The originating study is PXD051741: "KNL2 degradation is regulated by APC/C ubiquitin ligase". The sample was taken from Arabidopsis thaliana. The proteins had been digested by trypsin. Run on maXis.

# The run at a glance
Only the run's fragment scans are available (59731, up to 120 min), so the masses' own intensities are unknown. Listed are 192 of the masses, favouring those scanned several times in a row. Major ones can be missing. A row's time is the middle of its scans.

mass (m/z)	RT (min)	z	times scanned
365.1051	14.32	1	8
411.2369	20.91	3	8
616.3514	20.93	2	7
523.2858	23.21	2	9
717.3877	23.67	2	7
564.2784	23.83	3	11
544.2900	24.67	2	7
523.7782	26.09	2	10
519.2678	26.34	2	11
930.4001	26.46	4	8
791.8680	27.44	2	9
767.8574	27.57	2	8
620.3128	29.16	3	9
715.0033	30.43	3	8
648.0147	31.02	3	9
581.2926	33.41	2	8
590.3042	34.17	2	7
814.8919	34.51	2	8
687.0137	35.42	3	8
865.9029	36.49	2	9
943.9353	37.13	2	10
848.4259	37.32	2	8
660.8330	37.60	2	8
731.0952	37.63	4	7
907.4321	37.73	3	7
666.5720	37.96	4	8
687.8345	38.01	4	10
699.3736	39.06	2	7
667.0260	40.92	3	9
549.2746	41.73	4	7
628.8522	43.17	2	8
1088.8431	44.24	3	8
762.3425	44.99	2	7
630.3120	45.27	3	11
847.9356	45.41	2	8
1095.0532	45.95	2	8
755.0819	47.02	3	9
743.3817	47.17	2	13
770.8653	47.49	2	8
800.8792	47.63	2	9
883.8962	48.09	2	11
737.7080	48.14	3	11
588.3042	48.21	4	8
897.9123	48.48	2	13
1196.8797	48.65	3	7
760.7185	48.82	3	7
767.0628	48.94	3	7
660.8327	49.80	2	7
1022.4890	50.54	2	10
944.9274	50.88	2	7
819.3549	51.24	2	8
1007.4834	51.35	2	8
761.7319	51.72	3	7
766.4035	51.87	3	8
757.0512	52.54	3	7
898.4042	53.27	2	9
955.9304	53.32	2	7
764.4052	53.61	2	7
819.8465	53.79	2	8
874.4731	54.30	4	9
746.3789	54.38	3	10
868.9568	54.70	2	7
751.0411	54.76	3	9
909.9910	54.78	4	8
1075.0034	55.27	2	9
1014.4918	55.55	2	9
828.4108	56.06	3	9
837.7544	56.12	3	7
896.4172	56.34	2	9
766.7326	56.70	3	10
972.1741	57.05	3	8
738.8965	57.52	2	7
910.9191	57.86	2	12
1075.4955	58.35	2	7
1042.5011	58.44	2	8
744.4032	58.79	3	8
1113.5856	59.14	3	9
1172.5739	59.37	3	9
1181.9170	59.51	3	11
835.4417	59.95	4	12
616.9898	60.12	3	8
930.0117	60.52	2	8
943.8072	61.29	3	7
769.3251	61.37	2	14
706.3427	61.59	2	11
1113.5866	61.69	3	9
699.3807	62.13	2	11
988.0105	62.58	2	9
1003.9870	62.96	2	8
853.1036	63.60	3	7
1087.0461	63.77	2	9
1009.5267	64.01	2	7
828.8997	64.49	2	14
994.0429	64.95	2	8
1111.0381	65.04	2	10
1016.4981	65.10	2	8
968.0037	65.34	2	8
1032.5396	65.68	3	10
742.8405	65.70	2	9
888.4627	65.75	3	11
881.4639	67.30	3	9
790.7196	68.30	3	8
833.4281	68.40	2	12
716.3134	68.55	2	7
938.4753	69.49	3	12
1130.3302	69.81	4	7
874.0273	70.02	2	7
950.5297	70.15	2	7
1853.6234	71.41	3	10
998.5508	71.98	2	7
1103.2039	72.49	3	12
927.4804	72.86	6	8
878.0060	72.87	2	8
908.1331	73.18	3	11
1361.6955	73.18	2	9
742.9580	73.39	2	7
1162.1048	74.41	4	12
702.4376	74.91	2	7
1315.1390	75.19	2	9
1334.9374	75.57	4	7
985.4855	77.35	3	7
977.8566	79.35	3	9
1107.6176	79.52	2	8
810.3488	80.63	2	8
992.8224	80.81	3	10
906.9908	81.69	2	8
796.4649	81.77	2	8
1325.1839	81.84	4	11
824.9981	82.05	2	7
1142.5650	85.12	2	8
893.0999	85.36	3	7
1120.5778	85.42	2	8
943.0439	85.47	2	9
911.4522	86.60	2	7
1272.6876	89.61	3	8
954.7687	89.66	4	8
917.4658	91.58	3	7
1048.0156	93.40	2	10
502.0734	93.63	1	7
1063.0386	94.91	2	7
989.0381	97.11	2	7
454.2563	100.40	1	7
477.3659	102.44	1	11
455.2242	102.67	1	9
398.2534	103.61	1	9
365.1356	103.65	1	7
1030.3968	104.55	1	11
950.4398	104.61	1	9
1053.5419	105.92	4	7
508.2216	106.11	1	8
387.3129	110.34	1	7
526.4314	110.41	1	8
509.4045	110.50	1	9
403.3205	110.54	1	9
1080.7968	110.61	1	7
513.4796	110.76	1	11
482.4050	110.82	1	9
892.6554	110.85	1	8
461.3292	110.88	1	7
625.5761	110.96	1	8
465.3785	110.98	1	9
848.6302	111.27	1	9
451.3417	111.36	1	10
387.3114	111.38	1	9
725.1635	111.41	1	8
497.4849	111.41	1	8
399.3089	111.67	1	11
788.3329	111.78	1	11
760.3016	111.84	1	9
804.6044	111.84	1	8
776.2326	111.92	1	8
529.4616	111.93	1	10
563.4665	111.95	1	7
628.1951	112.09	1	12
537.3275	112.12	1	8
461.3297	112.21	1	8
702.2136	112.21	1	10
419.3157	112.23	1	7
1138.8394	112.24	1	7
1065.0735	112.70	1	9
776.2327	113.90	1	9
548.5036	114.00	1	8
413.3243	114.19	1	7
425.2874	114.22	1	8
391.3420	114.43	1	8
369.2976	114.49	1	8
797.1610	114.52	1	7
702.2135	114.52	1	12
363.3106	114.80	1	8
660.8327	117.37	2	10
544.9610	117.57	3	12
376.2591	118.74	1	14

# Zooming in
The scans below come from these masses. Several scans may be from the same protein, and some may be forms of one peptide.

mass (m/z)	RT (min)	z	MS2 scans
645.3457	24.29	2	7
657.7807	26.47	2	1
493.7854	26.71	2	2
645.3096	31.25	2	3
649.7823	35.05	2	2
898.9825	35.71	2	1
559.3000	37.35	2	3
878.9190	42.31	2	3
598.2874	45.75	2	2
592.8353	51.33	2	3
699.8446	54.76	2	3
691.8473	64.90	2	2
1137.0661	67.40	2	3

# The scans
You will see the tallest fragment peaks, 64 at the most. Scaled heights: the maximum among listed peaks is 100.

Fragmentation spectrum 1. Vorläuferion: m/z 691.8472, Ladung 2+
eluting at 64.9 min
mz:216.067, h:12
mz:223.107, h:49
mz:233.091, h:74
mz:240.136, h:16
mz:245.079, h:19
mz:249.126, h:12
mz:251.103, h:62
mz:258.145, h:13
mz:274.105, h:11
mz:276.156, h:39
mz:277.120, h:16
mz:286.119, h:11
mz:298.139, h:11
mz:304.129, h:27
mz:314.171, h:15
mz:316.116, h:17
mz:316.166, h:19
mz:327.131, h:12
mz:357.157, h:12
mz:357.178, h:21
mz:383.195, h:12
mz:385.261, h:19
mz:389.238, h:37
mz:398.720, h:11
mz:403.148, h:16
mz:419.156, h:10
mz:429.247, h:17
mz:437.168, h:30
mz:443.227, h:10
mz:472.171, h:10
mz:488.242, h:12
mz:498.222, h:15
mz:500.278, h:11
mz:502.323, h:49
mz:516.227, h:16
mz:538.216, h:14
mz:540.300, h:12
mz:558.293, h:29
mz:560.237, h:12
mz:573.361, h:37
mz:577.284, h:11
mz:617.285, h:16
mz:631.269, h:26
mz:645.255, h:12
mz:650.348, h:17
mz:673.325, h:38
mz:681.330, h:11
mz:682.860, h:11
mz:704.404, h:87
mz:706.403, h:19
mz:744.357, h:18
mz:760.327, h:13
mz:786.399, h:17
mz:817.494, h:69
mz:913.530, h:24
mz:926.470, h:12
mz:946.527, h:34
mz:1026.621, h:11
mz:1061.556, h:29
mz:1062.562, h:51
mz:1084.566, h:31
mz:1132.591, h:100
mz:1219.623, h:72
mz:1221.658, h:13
Fragment assignments: [(276.156, "y2"), (389.238, "y3"), (502.323, "y4"), (573.361, "y5"), (704.404, "y6"), (817.494, "y7"), (946.527, "y8"), (1061.556, "y9"), (1132.591, "y10"), (1219.623, "y11"), (251.103, "b2"), (437.168, "b4"), (258.145, "y2-H2O"), (558.293, "y10-NH3²⁺"), (233.091, "b2-H2O"), (304.129, "b3-H2O"), (419.156, "b4-H2O"), (223.107, "a2"), (245.079, "int DE"), (274.105, "int SAD"), (316.116, "int ADE"), (316.166, "int IMA"), (403.148, "int SADE")]
Candidate sequences:
1) YSADEIMALLEK: near certain, 99%

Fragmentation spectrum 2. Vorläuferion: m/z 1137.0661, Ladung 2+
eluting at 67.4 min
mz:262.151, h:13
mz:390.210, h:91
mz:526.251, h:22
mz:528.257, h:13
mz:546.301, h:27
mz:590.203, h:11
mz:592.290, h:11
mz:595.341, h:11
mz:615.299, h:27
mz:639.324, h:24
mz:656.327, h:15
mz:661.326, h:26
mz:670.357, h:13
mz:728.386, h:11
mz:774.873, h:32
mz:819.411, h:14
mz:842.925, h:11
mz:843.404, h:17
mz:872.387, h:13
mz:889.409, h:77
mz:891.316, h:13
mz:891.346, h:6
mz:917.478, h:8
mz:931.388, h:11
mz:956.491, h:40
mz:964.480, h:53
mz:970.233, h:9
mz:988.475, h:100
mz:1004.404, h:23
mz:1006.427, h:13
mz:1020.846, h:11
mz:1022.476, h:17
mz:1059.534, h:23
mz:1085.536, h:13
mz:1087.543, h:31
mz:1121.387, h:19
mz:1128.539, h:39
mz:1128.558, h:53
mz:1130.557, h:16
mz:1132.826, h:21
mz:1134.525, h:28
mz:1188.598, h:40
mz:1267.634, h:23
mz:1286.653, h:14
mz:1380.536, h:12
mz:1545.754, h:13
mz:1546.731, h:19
Fragment assignments: [(262.151, "y2"), (390.210, "y4"), (546.301, "y6"), (661.326, "y7"), (889.409, "y9"), (988.475, "y10"), (1087.543, "y11"), (1188.598, "y12"), (1545.754, "y15"), (728.386, "b7"), (843.404, "b8"), (956.491, "b9"), (1085.536, "b10"), (872.387, "y9-NH3"), (526.251, "b5-H2O"), (639.324, "b6-H2O"), (1267.634, "b12-H2O"), (1128.558, "precursor-NH3²⁺")]
Candidate sequences:
1) LDDISIADIETVVNNN[+0.9840]GVGASR: near certain, 98%

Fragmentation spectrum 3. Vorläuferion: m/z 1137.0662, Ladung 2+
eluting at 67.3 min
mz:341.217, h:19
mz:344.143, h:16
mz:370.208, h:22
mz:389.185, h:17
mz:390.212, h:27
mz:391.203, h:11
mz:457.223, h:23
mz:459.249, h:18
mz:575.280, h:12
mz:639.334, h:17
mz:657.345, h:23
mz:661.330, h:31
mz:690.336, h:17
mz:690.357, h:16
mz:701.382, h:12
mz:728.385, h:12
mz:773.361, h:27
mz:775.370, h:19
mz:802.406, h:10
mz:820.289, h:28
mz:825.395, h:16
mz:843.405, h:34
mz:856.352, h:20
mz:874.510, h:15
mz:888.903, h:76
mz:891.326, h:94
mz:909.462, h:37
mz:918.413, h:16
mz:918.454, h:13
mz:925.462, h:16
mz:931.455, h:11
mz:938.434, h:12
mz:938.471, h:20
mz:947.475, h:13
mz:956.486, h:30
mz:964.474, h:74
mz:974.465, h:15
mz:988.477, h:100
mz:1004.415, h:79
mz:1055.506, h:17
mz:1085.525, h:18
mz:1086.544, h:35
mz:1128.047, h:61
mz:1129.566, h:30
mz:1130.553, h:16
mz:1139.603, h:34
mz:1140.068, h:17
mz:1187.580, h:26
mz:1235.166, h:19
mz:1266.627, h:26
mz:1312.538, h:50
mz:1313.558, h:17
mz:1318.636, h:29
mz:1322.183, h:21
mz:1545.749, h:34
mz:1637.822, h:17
The same precursor as scan 2 and at about the same time. Shared peaks include scan 2's b7, b8, b9, b10, y4, y7, y10 and y15.
Fragment assignments: [(390.212, "y4"), (661.330, "y7"), (775.370, "y8"), (988.477, "y10"), (1545.749, "y15"), (344.143, "b3"), (457.223, "b4"), (657.345, "b6"), (728.385, "b7"), (843.405, "b8"), (956.486, "b9"), (1085.525, "b10"), (639.334, "b6-H2O"), (825.395, "b8-H2O"), (938.471, "b9-H2O"), (1128.047, "precursor-H2O²⁺")]
Candidate sequences:
1) LDDISIADIETVVNNN[+0.9840]GVGASR: very likely, 90%

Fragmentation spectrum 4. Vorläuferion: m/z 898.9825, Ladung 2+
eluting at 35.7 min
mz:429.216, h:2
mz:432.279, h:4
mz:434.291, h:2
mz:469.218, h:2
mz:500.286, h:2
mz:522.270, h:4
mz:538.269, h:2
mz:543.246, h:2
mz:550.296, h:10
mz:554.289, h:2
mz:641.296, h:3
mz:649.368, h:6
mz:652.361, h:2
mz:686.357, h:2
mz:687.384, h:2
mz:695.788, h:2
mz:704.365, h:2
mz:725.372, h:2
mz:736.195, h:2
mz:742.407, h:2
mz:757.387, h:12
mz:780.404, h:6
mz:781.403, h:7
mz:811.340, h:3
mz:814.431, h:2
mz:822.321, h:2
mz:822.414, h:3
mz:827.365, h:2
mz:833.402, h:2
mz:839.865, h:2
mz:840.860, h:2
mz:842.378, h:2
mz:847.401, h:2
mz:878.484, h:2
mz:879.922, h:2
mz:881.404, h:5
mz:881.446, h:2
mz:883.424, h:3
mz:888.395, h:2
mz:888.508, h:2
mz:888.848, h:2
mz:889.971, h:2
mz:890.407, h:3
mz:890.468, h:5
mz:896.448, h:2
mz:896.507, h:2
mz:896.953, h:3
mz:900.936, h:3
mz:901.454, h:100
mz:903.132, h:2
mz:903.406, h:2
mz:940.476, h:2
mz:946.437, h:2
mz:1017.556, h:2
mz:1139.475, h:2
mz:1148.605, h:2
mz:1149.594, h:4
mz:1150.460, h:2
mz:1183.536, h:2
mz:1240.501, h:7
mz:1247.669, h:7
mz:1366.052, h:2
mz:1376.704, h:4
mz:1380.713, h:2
Fragment assignments: [(432.279, "y4"), (888.508, "y8"), (1017.556, "y9"), (1148.605, "y10"), (1247.669, "y11"), (1376.704, "y12"), (757.387, "y13²⁺"), (550.296, "b5"), (649.368, "b6"), (780.404, "b7"), (781.403, "b14-H2O²⁺"), (889.971, "precursor-H2O²⁺"), (890.468, "precursor-NH3²⁺")]
Candidate sequences:
1) VAIHEVMEQQTVTIAK: very likely, 90%

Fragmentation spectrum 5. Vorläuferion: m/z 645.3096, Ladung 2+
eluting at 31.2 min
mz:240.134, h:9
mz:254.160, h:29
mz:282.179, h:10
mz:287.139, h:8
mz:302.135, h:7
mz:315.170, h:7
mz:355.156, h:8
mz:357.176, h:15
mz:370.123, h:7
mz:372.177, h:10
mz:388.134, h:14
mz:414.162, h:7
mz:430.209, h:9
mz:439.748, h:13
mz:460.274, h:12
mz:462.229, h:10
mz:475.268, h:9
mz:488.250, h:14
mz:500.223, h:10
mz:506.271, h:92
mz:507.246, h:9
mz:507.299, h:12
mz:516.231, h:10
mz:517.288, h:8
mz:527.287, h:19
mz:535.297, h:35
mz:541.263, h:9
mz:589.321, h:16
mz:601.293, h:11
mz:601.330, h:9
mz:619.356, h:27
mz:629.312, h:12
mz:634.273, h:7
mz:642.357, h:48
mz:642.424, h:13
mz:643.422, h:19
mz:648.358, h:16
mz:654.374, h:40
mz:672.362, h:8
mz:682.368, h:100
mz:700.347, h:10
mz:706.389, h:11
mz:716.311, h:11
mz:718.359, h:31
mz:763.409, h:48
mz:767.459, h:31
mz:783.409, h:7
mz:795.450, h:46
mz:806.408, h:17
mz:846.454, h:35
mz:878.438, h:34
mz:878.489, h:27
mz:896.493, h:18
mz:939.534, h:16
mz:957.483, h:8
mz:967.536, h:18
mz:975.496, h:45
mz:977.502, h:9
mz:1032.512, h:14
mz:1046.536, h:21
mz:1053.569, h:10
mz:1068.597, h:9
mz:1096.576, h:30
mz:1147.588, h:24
Fragment assignments: [(506.271, "y4"), (619.356, "y5"), (706.389, "y6"), (763.409, "y7"), (878.438, "y8"), (975.496, "y9"), (488.250, "y9²⁺"), (1032.512, "y10"), (957.483, "y9-H2O")]
Candidate sequences:
1) GEAGPDGSLPYAR: near certain, 99%

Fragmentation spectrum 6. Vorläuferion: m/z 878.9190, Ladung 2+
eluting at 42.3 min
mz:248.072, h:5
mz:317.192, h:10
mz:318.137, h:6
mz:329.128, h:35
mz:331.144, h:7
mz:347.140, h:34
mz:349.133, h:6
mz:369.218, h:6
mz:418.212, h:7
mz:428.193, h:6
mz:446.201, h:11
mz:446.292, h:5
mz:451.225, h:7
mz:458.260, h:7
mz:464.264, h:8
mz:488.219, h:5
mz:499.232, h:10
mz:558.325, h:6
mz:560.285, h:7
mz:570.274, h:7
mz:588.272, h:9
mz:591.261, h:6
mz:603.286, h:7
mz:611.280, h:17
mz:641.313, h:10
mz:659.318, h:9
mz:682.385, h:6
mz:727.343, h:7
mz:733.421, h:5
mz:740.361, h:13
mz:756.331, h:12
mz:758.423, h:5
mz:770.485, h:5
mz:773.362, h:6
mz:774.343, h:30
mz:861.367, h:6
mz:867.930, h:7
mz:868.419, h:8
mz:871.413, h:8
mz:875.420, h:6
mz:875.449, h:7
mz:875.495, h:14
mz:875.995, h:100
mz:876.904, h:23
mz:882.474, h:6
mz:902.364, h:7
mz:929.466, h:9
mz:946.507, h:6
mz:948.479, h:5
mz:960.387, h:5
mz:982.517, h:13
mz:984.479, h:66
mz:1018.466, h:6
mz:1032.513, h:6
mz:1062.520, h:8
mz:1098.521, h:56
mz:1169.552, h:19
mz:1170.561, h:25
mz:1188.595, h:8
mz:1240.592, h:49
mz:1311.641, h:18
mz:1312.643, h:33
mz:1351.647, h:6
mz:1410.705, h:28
Fragment assignments: [(611.280, "y5"), (774.343, "y6"), (984.479, "y8"), (1098.521, "y9"), (1169.552, "y10"), (1240.592, "y11"), (1311.641, "y12"), (1410.705, "y13"), (248.072, "b2"), (347.140, "b3"), (446.201, "b4"), (588.272, "b6"), (659.318, "b7"), (773.362, "b8"), (329.128, "b3-H2O"), (428.193, "b4-H2O"), (499.232, "b5-H2O"), (570.274, "b6-H2O"), (641.313, "b7-H2O"), (756.331, "b8-NH3"), (418.212, "a4"), (560.285, "a6"), (1170.561, "y10 M+1")]
Candidate sequences:
1) C[+57.0215]SVVAAANPIYGTYDR: near certain, 99%

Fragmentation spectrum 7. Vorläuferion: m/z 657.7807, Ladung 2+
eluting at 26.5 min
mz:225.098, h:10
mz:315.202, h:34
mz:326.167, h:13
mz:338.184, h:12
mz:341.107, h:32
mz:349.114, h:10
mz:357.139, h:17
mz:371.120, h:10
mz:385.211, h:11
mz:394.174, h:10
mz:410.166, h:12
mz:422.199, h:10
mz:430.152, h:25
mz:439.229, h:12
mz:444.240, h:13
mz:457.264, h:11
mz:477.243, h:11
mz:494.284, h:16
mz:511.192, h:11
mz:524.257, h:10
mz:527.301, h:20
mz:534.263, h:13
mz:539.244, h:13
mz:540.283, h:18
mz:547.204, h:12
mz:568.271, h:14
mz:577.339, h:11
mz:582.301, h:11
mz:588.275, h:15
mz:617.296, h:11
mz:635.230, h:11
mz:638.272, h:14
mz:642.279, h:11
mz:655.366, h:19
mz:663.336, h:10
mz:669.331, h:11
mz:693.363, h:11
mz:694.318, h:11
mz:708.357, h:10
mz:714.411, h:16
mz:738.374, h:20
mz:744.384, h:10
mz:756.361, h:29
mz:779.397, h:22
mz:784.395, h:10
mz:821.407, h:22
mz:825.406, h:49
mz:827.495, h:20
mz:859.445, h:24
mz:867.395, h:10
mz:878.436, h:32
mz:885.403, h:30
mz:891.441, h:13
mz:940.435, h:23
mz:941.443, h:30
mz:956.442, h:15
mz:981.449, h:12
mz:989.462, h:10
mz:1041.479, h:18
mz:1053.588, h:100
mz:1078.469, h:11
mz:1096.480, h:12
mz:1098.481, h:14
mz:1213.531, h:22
Fragment assignments: [(540.283, "y4"), (669.331, "y5"), (756.361, "y6"), (885.403, "y7"), (956.442, "y8"), (430.152, "b4"), (326.167, "y5-H2O²⁺"), (821.407, "y7-CH4SO"), (867.395, "y7-H2O"), (341.107, "b3-H2O")]
Candidate sequences:
1) EDNAESEM[+15.9949]FVK: near certain, 99%

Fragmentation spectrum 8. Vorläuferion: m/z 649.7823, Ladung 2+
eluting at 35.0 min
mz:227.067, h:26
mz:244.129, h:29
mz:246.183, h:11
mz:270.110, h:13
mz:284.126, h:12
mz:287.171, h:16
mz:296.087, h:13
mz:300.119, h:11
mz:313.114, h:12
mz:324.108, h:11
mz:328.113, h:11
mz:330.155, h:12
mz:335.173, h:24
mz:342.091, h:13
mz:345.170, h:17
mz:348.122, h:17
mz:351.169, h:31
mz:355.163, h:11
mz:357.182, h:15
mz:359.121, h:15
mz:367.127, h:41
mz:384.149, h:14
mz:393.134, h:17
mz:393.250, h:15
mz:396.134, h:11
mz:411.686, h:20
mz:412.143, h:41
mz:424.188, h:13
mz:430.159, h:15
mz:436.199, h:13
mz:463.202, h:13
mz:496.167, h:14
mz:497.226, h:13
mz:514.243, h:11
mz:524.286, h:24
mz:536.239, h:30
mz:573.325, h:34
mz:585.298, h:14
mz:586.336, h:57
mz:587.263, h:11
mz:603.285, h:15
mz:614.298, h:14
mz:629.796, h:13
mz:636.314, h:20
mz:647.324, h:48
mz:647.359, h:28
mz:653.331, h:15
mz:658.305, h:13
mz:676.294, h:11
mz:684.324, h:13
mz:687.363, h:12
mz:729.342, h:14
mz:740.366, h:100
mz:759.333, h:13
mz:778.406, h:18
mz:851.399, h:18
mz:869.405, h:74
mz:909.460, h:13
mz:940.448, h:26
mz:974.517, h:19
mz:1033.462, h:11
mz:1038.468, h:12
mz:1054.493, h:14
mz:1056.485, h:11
Compared with scan 7, this peptide measures about 16.00 Da lighter. Recurring here: scan 7's b4. Moved by the same mass: that scan's y4 to 524.286, y5 to 653.331, y6 to 740.366, y7 to 869.405, y8 to 940.448.
Fragment assignments: [(246.183, "y2"), (393.250, "y3"), (524.286, "y4"), (653.331, "y5"), (740.366, "y6"), (869.405, "y7"), (940.448, "y8"), (1054.493, "y9"), (359.121, "b3"), (430.159, "b4"), (636.314, "y5-NH3"), (851.399, "y7-H2O"), (227.067, "b2-H2O"), (342.091, "b3-NH3"), (412.143, "b4-H2O"), (348.122, "int SEM")]
Candidate sequences:
1) EDNAESEMFVK: near certain, 99%

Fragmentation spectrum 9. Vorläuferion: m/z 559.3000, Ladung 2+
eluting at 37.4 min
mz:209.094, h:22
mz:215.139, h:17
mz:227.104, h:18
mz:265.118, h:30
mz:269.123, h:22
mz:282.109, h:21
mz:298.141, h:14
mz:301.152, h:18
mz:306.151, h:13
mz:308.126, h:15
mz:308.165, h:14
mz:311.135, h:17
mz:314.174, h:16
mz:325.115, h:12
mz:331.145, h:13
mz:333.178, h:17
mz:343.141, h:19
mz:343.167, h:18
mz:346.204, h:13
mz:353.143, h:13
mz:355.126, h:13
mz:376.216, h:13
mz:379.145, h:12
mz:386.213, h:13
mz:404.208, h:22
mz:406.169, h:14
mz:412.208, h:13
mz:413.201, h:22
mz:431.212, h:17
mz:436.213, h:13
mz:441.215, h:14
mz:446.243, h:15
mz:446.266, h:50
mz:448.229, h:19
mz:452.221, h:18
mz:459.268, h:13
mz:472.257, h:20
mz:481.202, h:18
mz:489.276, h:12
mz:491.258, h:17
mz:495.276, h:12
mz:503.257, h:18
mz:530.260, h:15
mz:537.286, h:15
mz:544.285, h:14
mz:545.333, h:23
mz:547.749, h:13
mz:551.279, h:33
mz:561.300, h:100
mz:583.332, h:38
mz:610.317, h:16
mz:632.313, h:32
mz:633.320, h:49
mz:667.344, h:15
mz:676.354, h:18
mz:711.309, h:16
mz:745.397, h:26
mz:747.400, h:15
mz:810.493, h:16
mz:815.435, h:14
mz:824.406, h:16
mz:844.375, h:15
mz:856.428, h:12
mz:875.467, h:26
Fragment assignments: [(333.178, "y3"), (446.266, "y4"), (545.333, "y5"), (747.400, "y7"), (875.467, "y9"), (314.174, "b3"), (215.139, "a2")]
Candidate sequences:
1) LEAGAMVLADK: very likely, 90%

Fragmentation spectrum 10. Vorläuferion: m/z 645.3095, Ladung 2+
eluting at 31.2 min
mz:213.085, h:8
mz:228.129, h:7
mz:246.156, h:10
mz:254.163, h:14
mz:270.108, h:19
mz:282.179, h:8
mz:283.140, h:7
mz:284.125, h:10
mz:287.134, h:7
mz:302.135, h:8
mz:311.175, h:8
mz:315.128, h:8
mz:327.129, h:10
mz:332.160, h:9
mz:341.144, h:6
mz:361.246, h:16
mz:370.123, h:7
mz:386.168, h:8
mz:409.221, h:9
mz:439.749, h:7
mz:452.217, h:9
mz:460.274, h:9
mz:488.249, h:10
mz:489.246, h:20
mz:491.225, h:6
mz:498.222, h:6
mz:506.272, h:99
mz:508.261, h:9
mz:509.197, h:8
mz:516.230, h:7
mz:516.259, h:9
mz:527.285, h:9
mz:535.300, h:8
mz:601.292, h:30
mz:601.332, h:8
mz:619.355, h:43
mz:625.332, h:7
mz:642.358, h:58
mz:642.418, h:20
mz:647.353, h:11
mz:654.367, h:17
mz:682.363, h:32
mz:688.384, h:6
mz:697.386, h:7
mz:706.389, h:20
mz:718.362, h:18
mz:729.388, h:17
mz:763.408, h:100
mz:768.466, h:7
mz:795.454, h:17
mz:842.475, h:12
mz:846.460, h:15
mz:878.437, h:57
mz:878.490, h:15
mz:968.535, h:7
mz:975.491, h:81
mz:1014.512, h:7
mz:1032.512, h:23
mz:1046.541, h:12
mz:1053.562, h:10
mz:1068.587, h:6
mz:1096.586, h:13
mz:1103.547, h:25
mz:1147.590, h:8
Same precursor as scan 5 and at about the same time. Recurring here: scan 5's y4, y5, y6, y7, y8, y9, y9²⁺ and y10.
Fragment assignments: [(246.156, "y2"), (409.221, "y3"), (506.272, "y4"), (619.355, "y5"), (706.389, "y6"), (763.408, "y7"), (878.437, "y8"), (975.491, "y9"), (488.249, "y9²⁺"), (1032.512, "y10"), (1103.547, "y11"), (315.128, "b4"), (489.246, "y4-NH3"), (688.384, "y6-H2O"), (509.197, "b6-H2O"), (287.134, "a4"), (213.085, "int PD"), (270.108, "int GPD"), (327.129, "int GPDG"), (332.160, "int PYA"), (341.144, "int AGPD")]
Candidate sequences:
1) GEAGPDGSLPYAR: near certain, 99%

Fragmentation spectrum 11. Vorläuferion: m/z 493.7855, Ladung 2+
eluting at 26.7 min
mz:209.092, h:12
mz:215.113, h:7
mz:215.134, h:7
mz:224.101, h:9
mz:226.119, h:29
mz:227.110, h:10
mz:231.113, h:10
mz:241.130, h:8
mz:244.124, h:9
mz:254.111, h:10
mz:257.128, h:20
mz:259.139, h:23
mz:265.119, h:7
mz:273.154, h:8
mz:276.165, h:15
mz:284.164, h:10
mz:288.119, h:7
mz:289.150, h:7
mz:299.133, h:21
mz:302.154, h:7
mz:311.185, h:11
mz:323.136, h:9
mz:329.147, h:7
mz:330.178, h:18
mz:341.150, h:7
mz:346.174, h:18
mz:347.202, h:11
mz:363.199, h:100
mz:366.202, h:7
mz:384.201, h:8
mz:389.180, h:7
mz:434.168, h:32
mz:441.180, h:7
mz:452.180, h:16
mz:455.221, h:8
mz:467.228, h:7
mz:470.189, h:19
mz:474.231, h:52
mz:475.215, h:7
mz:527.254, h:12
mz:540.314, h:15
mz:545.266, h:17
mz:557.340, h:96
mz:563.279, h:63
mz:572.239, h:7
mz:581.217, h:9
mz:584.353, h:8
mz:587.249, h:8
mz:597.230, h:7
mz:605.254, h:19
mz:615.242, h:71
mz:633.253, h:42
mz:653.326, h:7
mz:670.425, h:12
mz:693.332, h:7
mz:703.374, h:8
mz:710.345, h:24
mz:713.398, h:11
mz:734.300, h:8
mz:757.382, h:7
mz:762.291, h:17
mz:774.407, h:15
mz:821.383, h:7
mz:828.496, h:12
Fragment assignments: [(347.202, "y3"), (557.340, "y5"), (670.425, "y6"), (828.496, "y8"), (330.178, "y3-NH3"), (540.314, "y5-NH3"), (299.133, "b4-H2O")]
Candidate sequences:
1) TGGTLPITAR: very likely, 90%

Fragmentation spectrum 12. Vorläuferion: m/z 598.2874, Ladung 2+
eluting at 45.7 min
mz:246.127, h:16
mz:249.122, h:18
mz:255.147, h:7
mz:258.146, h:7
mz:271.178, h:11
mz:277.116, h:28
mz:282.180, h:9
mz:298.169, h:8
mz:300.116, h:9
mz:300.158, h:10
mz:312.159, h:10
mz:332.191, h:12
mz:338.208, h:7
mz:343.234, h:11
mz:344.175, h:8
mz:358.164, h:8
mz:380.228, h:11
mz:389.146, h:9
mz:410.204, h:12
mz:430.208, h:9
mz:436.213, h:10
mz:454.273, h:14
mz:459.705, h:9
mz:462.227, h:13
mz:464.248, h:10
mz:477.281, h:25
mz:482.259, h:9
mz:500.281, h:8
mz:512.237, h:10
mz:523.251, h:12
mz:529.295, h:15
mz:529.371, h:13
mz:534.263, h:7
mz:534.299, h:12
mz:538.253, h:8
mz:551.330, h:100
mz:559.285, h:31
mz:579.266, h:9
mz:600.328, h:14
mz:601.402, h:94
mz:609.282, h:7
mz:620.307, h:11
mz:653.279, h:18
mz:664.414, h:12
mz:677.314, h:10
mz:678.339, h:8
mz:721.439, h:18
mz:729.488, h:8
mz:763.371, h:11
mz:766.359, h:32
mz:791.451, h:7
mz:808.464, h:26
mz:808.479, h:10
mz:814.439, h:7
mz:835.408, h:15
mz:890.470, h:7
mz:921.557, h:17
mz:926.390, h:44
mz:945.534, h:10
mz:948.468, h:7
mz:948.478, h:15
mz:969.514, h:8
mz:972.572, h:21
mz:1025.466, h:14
Fragment assignments: [(538.253, "y4"), (653.279, "y5"), (766.359, "y6"), (926.390, "y7"), (1025.466, "y8"), (430.208, "b4")]
Candidate sequences:
1) GIVC[+57.0215]IDEFDK: very likely, 90%

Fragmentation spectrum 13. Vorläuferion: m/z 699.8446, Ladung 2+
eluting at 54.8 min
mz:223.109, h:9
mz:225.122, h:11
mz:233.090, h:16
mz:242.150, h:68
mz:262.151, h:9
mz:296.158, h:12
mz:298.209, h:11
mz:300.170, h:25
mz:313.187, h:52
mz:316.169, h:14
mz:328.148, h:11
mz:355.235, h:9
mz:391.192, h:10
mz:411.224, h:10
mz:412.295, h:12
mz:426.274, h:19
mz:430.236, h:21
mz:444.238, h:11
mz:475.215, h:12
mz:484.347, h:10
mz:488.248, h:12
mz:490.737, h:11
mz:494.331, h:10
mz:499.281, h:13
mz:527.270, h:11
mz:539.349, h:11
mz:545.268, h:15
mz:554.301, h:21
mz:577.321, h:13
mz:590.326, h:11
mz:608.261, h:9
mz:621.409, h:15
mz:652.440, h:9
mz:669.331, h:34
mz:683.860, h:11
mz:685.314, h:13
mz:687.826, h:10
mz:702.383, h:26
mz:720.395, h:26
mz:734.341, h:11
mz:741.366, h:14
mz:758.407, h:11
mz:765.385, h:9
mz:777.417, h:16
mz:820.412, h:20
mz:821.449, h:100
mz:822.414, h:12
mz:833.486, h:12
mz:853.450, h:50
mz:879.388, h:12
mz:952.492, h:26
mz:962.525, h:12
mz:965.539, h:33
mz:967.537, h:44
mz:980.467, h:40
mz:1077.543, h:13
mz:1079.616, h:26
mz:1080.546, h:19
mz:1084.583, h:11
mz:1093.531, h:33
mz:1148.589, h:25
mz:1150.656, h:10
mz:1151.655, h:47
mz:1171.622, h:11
Against scan 1, the neutral mass is about 15.99 Da heavier. Shifted by that mass: that scan's y6 to 720.395, y7 to 833.486, y8 to 962.525, y9 to 1077.543, y10 to 1148.589.
Fragment assignments: [(720.395, "y6"), (833.486, "y7"), (962.525, "y8"), (1077.543, "y9"), (1148.589, "y10"), (702.383, "y6-H2O"), (1084.583, "y10-CH4SO"), (1171.622, "y11-CH4SO"), (233.090, "b2-H2O"), (223.109, "a2")]
Candidate sequences:
1) YSADEIM[+15.9949]ALLEK: very likely, 90%

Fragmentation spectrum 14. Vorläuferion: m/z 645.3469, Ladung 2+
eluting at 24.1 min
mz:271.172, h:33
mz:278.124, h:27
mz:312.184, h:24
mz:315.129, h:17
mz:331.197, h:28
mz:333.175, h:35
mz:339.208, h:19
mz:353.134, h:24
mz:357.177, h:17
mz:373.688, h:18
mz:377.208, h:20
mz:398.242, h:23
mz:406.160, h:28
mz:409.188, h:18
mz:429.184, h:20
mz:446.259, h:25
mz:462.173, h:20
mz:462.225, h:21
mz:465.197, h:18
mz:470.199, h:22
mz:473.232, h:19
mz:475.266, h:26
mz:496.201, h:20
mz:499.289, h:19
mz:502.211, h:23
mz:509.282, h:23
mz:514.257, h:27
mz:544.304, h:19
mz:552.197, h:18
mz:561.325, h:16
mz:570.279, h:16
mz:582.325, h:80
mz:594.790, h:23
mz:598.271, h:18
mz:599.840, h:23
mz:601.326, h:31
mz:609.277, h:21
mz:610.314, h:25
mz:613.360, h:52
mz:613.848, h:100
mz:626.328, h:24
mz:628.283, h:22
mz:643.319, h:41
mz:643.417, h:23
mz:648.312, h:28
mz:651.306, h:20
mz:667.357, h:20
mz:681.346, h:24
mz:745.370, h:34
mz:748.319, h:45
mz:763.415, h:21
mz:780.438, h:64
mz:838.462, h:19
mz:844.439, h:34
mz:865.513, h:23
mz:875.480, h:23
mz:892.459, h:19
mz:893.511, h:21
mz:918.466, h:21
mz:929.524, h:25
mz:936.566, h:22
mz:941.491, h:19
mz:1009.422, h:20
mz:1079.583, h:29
Fragment assignments: [(333.175, "y3"), (446.259, "y4"), (763.415, "y7"), (745.370, "b7"), (844.439, "b8"), (373.688, "y7-NH3²⁺"), (509.282, "b5-H2O"), (780.438, "b8-CH4SO"), (1079.583, "b11-CH4SO")]
Candidate sequences:
1) RLEAGAM[+15.9949]VLADK: very likely, 90%

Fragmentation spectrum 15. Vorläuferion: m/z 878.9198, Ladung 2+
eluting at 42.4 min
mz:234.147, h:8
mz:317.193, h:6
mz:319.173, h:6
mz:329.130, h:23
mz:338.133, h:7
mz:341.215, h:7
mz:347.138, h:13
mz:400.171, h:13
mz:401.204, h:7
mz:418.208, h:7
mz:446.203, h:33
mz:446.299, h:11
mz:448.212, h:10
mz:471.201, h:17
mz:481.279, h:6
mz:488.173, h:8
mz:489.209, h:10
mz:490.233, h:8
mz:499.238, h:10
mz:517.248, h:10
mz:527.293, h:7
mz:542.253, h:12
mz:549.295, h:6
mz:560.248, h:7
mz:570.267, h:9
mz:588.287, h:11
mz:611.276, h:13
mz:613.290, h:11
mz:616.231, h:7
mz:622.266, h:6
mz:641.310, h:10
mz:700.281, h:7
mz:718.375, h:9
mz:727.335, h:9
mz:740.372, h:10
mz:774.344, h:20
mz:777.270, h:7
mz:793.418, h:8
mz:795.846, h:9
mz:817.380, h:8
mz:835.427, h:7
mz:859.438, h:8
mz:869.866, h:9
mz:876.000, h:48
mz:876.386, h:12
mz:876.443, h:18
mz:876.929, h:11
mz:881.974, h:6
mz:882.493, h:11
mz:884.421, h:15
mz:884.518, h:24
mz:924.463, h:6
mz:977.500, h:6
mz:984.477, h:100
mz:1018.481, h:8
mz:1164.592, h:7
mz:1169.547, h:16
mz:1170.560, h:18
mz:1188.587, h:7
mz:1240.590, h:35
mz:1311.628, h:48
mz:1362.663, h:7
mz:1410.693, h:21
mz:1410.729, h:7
The same precursor as scan 6 and at about the same time. Recurring here: scan 6's b4, y5, y6, y8, y10, y11, y12 and y13.
Fragment assignments: [(611.276, "y5"), (774.344, "y6"), (984.477, "y8"), (1169.547, "y10"), (1240.590, "y11"), (1311.628, "y12"), (1410.693, "y13"), (347.138, "b3"), (446.203, "b4"), (517.248, "b5"), (588.287, "b6"), (329.130, "b3-H2O"), (499.238, "b5-H2O"), (570.267, "b6-H2O"), (641.310, "b7-H2O"), (418.208, "a4"), (341.215, "int VVAA"), (1170.560, "y10 M+1")]
Candidate sequences:
1) C[+57.0215]SVVAAANPIYGTYDR: very likely, 90%

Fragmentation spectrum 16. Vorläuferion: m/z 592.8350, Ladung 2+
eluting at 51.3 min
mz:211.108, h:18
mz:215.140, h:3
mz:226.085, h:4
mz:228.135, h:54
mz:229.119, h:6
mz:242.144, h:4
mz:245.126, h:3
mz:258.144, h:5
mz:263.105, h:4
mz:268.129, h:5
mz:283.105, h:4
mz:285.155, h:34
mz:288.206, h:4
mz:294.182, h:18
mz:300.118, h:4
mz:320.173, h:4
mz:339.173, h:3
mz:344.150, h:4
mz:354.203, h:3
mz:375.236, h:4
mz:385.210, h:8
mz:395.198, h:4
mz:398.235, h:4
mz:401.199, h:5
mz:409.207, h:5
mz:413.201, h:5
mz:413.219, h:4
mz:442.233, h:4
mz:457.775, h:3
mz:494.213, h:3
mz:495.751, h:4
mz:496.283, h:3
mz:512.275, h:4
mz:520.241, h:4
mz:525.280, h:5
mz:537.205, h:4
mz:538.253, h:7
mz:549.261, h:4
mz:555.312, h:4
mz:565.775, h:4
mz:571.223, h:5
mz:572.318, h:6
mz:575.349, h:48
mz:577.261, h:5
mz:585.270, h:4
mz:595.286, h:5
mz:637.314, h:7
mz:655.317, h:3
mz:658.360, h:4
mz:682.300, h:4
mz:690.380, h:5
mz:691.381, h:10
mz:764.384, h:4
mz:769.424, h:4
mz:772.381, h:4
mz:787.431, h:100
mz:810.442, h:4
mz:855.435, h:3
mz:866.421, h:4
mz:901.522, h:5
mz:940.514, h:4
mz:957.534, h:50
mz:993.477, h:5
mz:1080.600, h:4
Fragment assignments: [(375.236, "y3"), (575.349, "y5"), (690.380, "y6"), (787.431, "y7"), (957.534, "y9"), (228.135, "b2"), (285.155, "b3"), (398.235, "b4"), (810.442, "b8"), (245.126, "y2-NH3"), (769.424, "y7-H2O"), (385.210, "y7-H2O²⁺"), (940.514, "y9-NH3"), (211.108, "b2-NH3"), (268.129, "b3-NH3"), (300.118, "int PDS"), (413.201, "int LPDS")]
Candidate sequences:
1) NIGLPDSLLSR: near certain, 99%

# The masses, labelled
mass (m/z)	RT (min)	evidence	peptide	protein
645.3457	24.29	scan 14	RLEAGAM[+15.9949]VLADK	MCM3
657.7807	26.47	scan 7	EDNAESEM[+15.9949]FVK	MCM3
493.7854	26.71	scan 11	TGGTLPITAR	MCM3
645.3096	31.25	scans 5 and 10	GEAGPDGSLPYAR	MCM3
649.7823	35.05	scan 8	EDNAESEMFVK	MCM3
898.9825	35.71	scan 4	VAIHEVMEQQTVTIAK	MCM3
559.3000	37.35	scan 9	LEAGAMVLADK	MCM3
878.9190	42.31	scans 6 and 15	C[+57.0215]SVVAAANPIYGTYDR	MCM3
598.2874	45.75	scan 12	GIVC[+57.0215]IDEFDK	MCM3
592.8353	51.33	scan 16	NIGLPDSLLSR	MCM3
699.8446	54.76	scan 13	YSADEIM[+15.9949]ALLEK	MCM3
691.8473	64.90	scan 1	YSADEIMALLEK	MCM3
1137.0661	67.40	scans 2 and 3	LDDISIADIETVVNNN[+0.9840]GVGASR	MCM3

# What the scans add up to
- Scans 1, 2, 3, 4, 5, 6, 7, 8, 9, 10, 11, 12, 13, 14, 15 and 16: 11 peptides of DNA replication licensing factor MCM3 (MCM3, Q9FL33). These scans cover residues 382-403, 410-425, 436-451, 458-468, 502-525, 588-597 and 726-759 of its 776 residues.